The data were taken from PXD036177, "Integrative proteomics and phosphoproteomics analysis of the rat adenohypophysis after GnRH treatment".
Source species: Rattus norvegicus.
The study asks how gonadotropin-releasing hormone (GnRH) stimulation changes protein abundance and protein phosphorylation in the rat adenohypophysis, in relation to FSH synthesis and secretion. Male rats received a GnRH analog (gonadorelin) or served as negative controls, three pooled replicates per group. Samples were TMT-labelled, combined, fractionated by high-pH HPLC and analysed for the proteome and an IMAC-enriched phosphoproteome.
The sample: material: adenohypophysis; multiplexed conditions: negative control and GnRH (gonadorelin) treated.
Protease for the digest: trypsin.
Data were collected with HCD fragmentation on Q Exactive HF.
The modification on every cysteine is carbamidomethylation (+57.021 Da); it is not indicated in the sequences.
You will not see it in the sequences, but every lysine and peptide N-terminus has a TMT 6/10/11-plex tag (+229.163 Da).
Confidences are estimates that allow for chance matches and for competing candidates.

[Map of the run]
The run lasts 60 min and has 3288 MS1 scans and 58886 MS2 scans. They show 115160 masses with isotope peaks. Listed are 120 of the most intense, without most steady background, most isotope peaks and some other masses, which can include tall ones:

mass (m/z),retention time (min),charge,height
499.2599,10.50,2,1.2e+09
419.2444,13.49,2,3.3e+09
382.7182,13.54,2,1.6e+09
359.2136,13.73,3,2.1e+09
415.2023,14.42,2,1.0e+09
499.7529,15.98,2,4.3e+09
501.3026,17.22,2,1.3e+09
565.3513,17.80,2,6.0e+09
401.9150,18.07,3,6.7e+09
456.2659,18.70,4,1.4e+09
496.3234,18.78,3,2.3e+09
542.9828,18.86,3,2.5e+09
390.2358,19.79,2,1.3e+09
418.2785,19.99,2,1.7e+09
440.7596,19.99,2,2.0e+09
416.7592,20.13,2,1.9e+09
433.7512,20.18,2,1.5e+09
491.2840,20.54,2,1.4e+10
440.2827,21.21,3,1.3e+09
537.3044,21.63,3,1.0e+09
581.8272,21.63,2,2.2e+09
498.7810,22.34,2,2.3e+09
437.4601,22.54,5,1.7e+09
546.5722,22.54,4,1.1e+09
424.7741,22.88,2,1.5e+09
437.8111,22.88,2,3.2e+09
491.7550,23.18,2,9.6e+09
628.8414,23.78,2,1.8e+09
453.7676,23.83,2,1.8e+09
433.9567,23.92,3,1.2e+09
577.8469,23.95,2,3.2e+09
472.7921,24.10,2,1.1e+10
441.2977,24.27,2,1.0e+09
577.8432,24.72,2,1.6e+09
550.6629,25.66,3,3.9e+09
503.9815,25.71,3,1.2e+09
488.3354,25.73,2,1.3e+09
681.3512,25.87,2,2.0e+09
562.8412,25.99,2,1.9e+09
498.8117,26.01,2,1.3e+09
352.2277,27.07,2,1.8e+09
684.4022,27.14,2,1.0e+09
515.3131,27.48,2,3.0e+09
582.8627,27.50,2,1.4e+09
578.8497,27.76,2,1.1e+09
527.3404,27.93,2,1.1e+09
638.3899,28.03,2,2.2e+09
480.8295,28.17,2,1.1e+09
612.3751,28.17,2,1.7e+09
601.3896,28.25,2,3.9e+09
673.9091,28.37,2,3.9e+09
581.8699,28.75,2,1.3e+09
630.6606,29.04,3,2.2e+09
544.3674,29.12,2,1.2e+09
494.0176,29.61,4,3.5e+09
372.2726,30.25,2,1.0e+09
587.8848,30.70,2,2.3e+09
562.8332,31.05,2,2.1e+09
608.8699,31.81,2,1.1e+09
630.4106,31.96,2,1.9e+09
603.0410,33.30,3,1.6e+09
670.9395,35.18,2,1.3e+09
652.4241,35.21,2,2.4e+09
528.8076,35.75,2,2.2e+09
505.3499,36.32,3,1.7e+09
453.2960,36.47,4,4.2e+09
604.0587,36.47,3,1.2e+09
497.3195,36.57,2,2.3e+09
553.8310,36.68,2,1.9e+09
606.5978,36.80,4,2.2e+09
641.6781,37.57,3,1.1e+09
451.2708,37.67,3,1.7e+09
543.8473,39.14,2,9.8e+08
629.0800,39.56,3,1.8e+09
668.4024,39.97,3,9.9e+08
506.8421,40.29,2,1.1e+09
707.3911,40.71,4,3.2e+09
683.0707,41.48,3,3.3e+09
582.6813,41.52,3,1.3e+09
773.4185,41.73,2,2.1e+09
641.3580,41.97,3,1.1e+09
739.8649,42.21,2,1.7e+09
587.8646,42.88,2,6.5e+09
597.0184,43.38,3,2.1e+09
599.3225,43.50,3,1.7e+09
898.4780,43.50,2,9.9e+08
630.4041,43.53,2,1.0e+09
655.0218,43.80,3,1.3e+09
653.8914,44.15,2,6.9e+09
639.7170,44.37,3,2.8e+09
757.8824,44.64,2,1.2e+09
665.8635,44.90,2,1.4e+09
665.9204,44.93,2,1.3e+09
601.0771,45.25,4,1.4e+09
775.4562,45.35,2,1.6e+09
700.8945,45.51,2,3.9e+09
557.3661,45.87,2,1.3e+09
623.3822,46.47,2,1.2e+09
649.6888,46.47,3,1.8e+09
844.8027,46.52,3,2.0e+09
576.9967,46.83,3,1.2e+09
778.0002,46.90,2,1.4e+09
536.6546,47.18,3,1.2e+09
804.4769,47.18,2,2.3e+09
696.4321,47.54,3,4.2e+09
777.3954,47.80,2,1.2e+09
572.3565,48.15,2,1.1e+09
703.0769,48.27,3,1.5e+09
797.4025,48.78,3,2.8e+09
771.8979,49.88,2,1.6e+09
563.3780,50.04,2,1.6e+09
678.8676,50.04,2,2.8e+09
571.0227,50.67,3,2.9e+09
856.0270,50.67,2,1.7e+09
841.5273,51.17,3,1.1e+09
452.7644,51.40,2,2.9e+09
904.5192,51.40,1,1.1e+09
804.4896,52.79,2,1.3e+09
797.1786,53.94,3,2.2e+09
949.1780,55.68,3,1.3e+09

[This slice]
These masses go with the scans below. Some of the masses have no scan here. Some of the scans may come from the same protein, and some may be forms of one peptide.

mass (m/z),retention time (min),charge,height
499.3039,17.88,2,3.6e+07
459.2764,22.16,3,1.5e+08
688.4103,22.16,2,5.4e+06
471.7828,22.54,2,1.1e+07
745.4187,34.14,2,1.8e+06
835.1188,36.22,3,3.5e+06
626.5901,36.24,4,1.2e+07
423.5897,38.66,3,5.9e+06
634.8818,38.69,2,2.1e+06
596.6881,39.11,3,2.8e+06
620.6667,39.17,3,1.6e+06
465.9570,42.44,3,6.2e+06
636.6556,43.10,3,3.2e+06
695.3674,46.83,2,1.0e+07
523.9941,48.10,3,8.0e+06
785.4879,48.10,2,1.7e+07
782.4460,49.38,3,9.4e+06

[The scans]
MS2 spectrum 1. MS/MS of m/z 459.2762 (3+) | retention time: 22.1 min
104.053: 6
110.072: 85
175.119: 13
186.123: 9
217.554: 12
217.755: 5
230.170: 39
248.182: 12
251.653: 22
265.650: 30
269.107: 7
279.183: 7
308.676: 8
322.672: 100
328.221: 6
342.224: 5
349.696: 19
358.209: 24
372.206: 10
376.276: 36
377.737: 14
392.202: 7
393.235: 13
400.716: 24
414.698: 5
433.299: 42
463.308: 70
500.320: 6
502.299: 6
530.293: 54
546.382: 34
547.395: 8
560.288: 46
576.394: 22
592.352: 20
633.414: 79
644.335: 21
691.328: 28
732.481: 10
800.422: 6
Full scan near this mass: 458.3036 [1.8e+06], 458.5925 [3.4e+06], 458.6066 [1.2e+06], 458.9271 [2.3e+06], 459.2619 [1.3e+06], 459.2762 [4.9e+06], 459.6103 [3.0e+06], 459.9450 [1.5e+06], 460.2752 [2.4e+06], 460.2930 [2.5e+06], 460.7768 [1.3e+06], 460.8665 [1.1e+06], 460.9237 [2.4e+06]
Fragment assignments: 110.072 [imm(H)], 230.170 [cleaved tag], 265.650 [b2++], 322.672 [b3++], 372.206 [b4++], 376.276 [y1+], 392.202 [b5-NH3++], 393.235 [b1+], 400.716 [b5++], 463.308 [y2+], 502.299 [a2+], 530.293 [b2+], 576.394 [y3+], 633.414 [y4+], 644.335 [b3+], 732.481 [y5+], 800.422 [b5+]
Call: YHNVGLSK
How sure: 99%
From: Heterogeneous nuclear ribonucleoprotein D0 (Hnrnpd, Q9JJ54)

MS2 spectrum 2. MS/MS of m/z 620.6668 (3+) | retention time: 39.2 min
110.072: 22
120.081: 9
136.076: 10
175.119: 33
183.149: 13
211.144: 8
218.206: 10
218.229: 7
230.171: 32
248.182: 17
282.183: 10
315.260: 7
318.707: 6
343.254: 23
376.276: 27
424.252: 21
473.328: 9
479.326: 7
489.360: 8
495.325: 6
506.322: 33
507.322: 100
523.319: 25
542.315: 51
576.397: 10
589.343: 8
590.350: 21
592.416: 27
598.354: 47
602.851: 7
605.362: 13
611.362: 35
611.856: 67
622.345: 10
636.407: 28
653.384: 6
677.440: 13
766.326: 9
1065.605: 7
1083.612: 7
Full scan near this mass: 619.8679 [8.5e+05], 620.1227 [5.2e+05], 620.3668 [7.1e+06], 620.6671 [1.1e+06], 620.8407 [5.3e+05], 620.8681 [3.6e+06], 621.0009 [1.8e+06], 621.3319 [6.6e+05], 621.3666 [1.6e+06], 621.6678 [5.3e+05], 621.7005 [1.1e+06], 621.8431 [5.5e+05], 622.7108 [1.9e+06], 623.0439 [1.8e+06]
Fragment assignments: 110.072 [imm(H)], 136.076 [imm(Y)], 175.119 [y1+], 230.171 [cleaved tag], 318.707 [b4++], 424.252 [b2+], 495.325 [a3+], 523.319 [b3+], 636.407 [b4+], 653.384 [b10++]
Call: GHVLPLALQM[Oxidation]YGCR
How sure: 90%
From: Pumilio RNA-binding family member 2 (Pum2, A0A0G2K8F9)

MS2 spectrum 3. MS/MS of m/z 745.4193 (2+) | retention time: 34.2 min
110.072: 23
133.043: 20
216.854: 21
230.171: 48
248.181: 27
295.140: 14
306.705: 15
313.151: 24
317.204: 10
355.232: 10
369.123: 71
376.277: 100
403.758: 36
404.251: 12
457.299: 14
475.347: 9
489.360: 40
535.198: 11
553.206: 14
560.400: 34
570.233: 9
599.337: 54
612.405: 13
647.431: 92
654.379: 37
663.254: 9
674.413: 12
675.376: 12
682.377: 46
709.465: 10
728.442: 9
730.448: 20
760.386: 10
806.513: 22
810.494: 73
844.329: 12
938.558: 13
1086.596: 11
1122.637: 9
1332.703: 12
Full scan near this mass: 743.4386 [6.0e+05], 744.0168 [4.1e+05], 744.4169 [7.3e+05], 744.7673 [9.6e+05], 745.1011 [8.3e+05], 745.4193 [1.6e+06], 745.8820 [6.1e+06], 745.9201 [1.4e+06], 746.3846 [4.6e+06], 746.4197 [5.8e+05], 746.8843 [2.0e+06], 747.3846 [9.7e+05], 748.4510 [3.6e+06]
Fragment assignments: 133.043 [imm(C(cam))], 230.171 [cleaved tag], 317.204 [b1+], 376.277 [y1+], 730.448 [y4+], 760.386 [b5+], 1086.596 [y7+]
Call: SSPVCPAWK
How sure: 90%
From: TELO2-interacting protein 2 (Tti2, Q66H56)

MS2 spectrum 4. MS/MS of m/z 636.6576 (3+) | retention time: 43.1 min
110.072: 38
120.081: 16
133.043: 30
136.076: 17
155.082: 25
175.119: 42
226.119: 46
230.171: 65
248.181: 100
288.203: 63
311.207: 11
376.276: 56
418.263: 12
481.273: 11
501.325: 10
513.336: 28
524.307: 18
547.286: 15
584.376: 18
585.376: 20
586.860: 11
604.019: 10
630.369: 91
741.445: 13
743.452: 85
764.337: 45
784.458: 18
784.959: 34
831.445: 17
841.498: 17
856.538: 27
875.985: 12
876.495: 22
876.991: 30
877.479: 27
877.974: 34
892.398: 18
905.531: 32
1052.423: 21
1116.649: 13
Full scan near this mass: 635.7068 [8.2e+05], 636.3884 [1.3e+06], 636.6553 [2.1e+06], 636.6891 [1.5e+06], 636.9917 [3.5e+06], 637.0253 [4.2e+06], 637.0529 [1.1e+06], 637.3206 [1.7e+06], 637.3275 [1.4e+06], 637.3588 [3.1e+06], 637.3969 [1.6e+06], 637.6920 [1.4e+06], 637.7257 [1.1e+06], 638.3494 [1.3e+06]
Fragment assignments: 133.043 [imm(C(cam))], 175.119 [y1+], 230.171 [cleaved tag], 288.203 [y2+], 501.325 [b3+], 547.286 [y5+], 630.369 [b4+], 743.452 [b5+], 764.337 [y7+], 856.538 [b6+], 892.398 [y8+], 1052.423 [y9+]
Call: ASLELLCQGCSGDIR
How sure: 99%
From: Cell cycle checkpoint protein RAD17 (Rad17, E9PTL1)

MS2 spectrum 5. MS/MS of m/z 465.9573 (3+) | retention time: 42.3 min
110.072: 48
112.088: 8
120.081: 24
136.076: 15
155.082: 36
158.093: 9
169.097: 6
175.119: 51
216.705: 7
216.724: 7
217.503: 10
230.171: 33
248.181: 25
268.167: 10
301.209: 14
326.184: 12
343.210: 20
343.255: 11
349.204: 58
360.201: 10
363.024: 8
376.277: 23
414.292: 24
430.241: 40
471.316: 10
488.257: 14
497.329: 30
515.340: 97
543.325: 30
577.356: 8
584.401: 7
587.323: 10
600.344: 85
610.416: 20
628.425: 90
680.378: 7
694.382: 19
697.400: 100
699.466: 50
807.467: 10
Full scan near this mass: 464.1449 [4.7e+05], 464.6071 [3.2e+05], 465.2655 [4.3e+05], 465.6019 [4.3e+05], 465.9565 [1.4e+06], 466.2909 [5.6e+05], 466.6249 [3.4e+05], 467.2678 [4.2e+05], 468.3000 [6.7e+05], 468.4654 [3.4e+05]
Fragment assignments: 112.088 [imm(R-NH3)], 155.082 [int(PG)], 158.093 [y1-NH3+], 169.097 [int(AP)], 175.119 [y1+], 230.171 [cleaved tag], 268.167 [int(PGL)], 301.209 [b1+], 326.184 [y3-NH3+], 343.210 [y3+], 349.204 [y7++], 414.292 [b2+], 430.241 [y4+], 497.329 [b3-H2O+], 515.340 [b3+], 543.325 [y5+], 600.344 [y6+], 610.416 [b4-H2O+], 628.425 [b4+], 680.378 [y7-NH3+], 697.400 [y7+], 699.466 [b5+]
Call: ALTLAPGLSPAR
How sure: 99%
From: Interferon regulatory factor 2 binding protein 1 (Irf2bp1, D4AAZ8)

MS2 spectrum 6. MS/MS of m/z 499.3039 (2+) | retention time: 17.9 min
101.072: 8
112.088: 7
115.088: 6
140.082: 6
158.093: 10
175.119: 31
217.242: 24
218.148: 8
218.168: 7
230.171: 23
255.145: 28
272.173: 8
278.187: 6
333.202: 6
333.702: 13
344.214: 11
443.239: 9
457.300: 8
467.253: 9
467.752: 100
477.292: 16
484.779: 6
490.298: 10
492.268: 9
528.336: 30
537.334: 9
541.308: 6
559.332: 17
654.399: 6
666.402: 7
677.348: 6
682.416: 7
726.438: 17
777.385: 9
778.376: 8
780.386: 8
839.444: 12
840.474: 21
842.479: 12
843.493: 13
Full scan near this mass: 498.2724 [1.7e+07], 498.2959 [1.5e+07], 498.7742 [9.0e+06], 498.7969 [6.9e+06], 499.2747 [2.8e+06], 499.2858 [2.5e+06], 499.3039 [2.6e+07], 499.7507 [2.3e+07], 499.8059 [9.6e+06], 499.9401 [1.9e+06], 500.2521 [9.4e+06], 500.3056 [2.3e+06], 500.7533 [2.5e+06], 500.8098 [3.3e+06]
Fragment assignments: 112.088 [imm(R-NH3)], 158.093 [y1-NH3+], 175.119 [y1+], 230.171 [cleaved tag], 255.145 [y2-NH3+], 272.173 [y2+], 344.214 [b1+], 457.300 [b2+], 490.298 [parent-H2O++], 528.336 [b3+], 541.308 [y5+], 654.399 [y6+], 726.438 [b5+]
Call: NLAPTPR
How sure: 98%
From: Interferon regulatory factor 2 binding protein 1 (Irf2bp1, D4AAZ8)

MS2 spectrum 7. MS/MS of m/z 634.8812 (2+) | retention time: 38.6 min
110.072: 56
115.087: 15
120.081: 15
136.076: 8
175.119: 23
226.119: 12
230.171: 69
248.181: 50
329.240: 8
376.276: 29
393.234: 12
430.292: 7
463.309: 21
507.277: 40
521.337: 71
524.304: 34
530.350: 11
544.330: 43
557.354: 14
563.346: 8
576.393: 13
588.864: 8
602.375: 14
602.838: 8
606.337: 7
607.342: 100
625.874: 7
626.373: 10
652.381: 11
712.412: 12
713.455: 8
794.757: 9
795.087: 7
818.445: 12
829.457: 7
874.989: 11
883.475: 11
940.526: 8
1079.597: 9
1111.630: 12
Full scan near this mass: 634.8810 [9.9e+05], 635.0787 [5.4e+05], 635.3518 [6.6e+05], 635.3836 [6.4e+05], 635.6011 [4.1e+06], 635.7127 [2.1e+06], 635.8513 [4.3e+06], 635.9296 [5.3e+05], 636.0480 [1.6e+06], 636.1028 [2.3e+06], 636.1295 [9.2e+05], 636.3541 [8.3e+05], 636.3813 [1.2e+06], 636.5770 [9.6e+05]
Fragment assignments: 110.072 [imm(H)], 175.119 [y1+], 230.171 [cleaved tag], 329.240 [b1+], 557.354 [b3+], 625.874 [parent-H2O++], 626.373 [parent-NH3++], 712.412 [y6+], 940.526 [y8+]
Call: VLDIISHSR
How sure: 90%
From: Large ribosomal subunit protein mL37 (Mrpl37, Q6AXT0)

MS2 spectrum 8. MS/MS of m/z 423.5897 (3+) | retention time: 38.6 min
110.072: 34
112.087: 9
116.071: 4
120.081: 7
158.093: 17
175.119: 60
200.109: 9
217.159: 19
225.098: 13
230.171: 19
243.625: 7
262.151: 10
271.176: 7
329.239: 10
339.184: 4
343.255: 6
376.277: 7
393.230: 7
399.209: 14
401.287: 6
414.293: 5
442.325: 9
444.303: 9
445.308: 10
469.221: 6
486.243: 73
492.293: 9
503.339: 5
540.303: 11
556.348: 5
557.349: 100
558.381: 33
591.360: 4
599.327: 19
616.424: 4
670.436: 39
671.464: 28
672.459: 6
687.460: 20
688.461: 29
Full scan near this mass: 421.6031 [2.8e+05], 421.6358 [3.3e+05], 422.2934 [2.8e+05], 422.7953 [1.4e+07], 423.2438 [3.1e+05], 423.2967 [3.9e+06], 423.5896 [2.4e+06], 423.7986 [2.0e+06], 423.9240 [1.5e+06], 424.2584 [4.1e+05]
The same neutral mass as scan 7, in a different charge state and at about the same time. Recurring here: scan 7's b1+, b3+ and y1+.
Fragment assignments: 110.072 [imm(H)], 112.087 [imm(R-NH3)], 158.093 [y1-NH3+], 175.119 [y1+], 200.109 [y3++], 225.098 [int(SH)], 230.171 [cleaved tag], 243.625 [y4++], 262.151 [y2+], 329.239 [b1+], 399.209 [y3+], 442.325 [b2+], 486.243 [y4+], 557.349 [b3+], 599.327 [y5+], 670.436 [b4+]
Call: VLDIISHSR
How sure: 99%
From: Large ribosomal subunit protein mL37 (Mrpl37, Q6AXT0)

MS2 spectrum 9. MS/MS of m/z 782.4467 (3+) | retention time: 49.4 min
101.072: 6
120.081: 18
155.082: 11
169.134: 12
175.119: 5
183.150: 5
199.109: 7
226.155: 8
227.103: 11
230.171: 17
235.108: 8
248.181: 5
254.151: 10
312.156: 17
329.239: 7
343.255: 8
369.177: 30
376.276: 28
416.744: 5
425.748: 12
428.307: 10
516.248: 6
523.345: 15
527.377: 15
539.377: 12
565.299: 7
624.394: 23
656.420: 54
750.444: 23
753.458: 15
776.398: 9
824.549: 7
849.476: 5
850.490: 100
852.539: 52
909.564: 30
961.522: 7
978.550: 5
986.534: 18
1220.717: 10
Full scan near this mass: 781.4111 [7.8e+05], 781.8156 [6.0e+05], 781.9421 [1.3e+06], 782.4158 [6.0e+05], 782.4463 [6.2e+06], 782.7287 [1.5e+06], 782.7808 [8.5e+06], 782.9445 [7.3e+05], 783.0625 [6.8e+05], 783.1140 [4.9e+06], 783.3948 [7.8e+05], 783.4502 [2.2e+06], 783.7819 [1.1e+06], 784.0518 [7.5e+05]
Fragment assignments: 101.072 [imm(Q)], 120.081 [imm(F)], 155.082 [int(GP)], 199.109 [int(EP-CO)], 227.103 [int(EP)], 230.171 [cleaved tag], 254.151 [int(PVG)], 312.156 [int(PVD)], 329.239 [b1+], 369.177 [int(GPVD)], 376.276 [y1+], 416.744 [y5-H2O++], 425.748 [y5++], 428.307 [b2+], 523.345 [y2+], 527.377 [b3+], 565.299 [int(PVGPVD)], 624.394 [y3+], 656.420 [b4+], 824.549 [a6+], 850.490 [y5+], 852.539 [b6+], 909.564 [b7+], 961.522 [y6-NH3+], 978.550 [y6+], 1220.717 [b10+]
Call: VVVEPVGPVDFQPETFK
How sure: 99%
From: Large ribosomal subunit protein mL37 (Mrpl37, Q6AXT0)

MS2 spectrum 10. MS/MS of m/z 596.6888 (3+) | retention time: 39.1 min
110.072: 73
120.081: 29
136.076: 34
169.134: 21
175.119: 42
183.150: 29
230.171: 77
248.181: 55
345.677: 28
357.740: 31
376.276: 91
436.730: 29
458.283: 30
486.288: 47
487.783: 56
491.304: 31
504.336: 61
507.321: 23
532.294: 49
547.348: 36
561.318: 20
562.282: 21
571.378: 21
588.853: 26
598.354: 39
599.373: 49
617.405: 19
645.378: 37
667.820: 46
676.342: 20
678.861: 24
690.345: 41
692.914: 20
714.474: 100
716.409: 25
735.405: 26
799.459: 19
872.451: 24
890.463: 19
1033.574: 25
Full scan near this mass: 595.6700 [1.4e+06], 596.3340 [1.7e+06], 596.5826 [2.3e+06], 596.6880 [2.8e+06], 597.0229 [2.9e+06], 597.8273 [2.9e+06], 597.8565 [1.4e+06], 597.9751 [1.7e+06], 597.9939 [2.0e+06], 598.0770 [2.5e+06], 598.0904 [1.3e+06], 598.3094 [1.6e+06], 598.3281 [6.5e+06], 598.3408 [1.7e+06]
Fragment assignments: 230.171 [cleaved tag], 357.740 [y4++], 376.276 [y1+], 504.336 [y2+], 562.282 [b3+], 690.345 [b4+], 714.474 [y4+], 872.451 [b6-H2O+], 890.463 [b6+]
Call: M[Oxidation]GQQISLAPIQK
How sure: 99%
From: CDK-activating kinase assembly factor MAT1 (Mnat1, A6HC54)

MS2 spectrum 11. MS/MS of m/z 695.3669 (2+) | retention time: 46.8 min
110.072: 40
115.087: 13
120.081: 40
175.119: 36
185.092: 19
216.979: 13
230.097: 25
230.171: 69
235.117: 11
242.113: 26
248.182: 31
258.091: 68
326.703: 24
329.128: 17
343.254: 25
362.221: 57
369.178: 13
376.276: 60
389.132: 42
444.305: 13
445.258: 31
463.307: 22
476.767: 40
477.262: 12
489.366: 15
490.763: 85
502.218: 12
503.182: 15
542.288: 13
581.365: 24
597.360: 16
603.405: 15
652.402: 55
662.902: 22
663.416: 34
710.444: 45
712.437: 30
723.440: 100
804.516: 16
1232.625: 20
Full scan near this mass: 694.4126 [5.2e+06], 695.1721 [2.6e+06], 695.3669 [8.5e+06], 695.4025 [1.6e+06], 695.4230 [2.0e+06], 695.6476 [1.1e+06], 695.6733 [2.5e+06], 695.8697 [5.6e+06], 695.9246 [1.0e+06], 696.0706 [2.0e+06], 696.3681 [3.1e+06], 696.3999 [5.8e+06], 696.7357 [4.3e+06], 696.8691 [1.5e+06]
Fragment assignments: 110.072 [imm(H)], 120.081 [imm(F)], 230.171 [cleaved tag], 329.128 [int(APC)], 343.254 [b1+], 362.221 [b5++], 389.132 [int(PCM)], 444.305 [b2+], 490.763 [b7++], 502.218 [int(PCML)], 581.365 [b3+], 652.402 [b4+], 723.440 [b5+]
Call: LTHAAPCMLF
How sure: 98%
From: Glutaredoxin-3 (Glrx3, Q9JLZ1)

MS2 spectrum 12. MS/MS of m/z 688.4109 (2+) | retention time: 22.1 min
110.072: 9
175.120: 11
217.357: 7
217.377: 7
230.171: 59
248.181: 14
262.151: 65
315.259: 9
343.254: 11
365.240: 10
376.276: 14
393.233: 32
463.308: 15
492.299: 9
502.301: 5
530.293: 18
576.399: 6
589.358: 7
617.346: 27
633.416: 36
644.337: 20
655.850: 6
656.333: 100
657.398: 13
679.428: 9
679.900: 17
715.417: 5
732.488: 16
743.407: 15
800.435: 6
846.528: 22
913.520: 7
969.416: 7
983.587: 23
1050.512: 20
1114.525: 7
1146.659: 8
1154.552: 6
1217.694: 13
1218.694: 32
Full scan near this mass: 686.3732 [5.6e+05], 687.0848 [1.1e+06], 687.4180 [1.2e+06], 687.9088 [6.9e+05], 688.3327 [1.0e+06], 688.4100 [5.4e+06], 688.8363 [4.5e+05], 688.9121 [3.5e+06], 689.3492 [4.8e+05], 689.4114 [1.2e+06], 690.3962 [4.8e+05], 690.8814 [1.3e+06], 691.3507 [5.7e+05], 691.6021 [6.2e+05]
The same neutral mass as scan 1, in a different charge state and at about the same time. The peaks in common include scan 1's b2+, b3+, b5+, y1+, y2+, y3+, y4+ and y5+.
Fragment assignments: 110.072 [imm(H)], 230.171 [cleaved tag], 365.240 [a1+], 376.276 [y1+], 393.233 [b1+], 463.308 [y2+], 492.299 [y7++], 502.301 [a2+], 530.293 [b2+], 576.399 [y3+], 633.416 [y4+], 644.337 [b3+], 679.900 [parent-NH3++], 715.417 [a4+], 732.488 [y5+], 743.407 [b4+], 800.435 [b5+], 846.528 [y6+], 913.520 [b6+], 983.587 [y7+]
Call: YHNVGLSK
How sure: 99%
From: Heterogeneous nuclear ribonucleoprotein D0 (Hnrnpd, Q9JJ54)

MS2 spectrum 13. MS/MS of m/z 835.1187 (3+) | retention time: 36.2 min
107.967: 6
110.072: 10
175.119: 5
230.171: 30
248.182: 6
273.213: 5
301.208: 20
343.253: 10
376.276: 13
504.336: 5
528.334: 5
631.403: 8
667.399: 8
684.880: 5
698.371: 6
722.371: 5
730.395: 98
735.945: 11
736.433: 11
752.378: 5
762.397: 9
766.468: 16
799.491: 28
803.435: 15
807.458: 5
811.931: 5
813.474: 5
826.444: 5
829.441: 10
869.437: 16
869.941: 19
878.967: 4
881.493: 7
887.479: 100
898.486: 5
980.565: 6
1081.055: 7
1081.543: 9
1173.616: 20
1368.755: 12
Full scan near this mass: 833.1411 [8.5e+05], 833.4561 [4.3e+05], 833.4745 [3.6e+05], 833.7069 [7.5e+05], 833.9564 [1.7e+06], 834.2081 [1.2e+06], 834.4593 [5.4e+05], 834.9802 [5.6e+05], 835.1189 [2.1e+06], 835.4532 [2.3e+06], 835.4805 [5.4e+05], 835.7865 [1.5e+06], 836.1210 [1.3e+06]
Fragment assignments: none made
Call: unidentified

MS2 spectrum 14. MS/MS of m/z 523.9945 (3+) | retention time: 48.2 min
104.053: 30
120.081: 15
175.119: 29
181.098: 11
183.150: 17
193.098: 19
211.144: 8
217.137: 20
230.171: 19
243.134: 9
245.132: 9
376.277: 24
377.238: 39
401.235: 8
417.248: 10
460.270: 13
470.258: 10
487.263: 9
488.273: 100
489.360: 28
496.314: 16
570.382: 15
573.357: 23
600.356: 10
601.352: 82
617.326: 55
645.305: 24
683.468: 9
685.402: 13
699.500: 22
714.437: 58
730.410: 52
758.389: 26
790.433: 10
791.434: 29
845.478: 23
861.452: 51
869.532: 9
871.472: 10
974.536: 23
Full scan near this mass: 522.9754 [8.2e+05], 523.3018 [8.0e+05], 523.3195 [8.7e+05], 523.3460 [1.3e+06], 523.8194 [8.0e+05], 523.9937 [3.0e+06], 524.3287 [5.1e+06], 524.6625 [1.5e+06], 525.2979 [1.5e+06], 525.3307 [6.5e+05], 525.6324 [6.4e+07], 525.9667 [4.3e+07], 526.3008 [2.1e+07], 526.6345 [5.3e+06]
Fragment assignments: 230.171 [cleaved tag], 376.277 [y1+], 488.273 [a3+], 489.360 [y2+], 645.305 [b4+], 699.500 [y4+], 758.389 [b5+], 871.472 [b6+]
Call: DNGELLPILK
How sure: 99%
From: Glutaredoxin-3 (Glrx3, Q9JLZ1)

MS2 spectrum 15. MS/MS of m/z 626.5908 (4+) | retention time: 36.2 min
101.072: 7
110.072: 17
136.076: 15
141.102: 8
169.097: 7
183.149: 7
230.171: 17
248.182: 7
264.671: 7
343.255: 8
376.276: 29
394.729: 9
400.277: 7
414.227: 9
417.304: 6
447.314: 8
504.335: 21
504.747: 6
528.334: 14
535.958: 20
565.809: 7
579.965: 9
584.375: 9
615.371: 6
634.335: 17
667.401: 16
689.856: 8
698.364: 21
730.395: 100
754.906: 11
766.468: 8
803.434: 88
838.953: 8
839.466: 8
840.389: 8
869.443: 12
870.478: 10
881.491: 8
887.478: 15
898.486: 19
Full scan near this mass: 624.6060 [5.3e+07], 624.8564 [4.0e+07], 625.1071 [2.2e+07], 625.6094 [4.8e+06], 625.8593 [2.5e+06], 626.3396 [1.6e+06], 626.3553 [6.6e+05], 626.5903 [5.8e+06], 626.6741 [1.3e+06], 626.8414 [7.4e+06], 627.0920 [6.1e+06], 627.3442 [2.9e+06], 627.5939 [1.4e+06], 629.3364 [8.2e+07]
Fragment assignments: 101.072 [imm(Q)], 110.072 [imm(H)], 136.076 [imm(Y)], 141.102 [int(PA-CO)], 169.097 [int(PA)], 230.171 [cleaved tag], 343.255 [b1+], 376.276 [y1+], 400.277 [b2+], 504.335 [y2+], 528.334 [b3+], 535.958 [y11+++], 565.809 [y7++], 615.371 [b4+], 634.335 [y8++], 667.401 [y3+], 689.856 [y9-NH3++], 698.364 [y9++], 730.395 [b5+], 754.906 [y10++], 766.468 [y4+], 803.434 [y11++], 838.953 [y12++], 869.443 [b14++], 887.478 [y13++], 898.486 [b7+]
Call: LGQSDPAPLQHQVDVYQK with a sodium ion in place of a proton (+21.982 Da) (unlocalised)
How sure: 90%
From: Transketolase (Tkt, P50137)

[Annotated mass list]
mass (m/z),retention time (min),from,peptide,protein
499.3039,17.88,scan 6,NLAPTPR,Irf2bp1
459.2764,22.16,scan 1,YHNVGLSK,Hnrnpd
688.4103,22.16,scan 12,YHNVGLSK,Hnrnpd
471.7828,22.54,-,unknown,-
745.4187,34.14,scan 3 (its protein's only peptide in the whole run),SSPVCPAWK,Tti2 (rests on one peptide)
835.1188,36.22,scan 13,unknown,-
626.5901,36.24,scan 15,LGQSDPAPLQHQVDVYQK with a sodium ion in place of a proton (+21.982 Da) (unlocalised),Tkt
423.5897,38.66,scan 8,VLDIISHSR,Mrpl37
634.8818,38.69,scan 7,VLDIISHSR,Mrpl37
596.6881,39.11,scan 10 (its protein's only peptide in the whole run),M[Oxidation]GQQISLAPIQK,Mnat1 (rests on one peptide)
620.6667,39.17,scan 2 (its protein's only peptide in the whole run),GHVLPLALQM[Oxidation]YGCR,Pum2 (rests on one peptide)
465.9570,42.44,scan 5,ALTLAPGLSPAR,Irf2bp1
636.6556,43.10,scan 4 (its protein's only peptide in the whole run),ASLELLCQGCSGDIR,Rad17 (rests on one peptide)
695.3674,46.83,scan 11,LTHAAPCMLF,Glrx3
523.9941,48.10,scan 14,DNGELLPILK,Glrx3
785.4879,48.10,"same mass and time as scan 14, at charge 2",DNGELLPILK,Glrx3
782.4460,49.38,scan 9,VVVEPVGPVDFQPETFK,Mrpl37

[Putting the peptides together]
- Scans 5 and 6: 2 peptides of Interferon regulatory factor 2 binding protein 1 (Irf2bp1, D4AAZ8). These scans cover residues 178-189 and 373-379 of its 584 residues.
- Scans 7, 8 and 9: 2 peptides of Large ribosomal subunit protein mL37 (Mrpl37, Q6AXT0). These scans cover residues 154-162 and 396-412 of its 423 residues.
- Scans 11 and 14: 2 peptides of Glutaredoxin-3 (Glrx3, Q9JLZ1). These scans cover residues 142-151 and 325-334 of its 337 residues.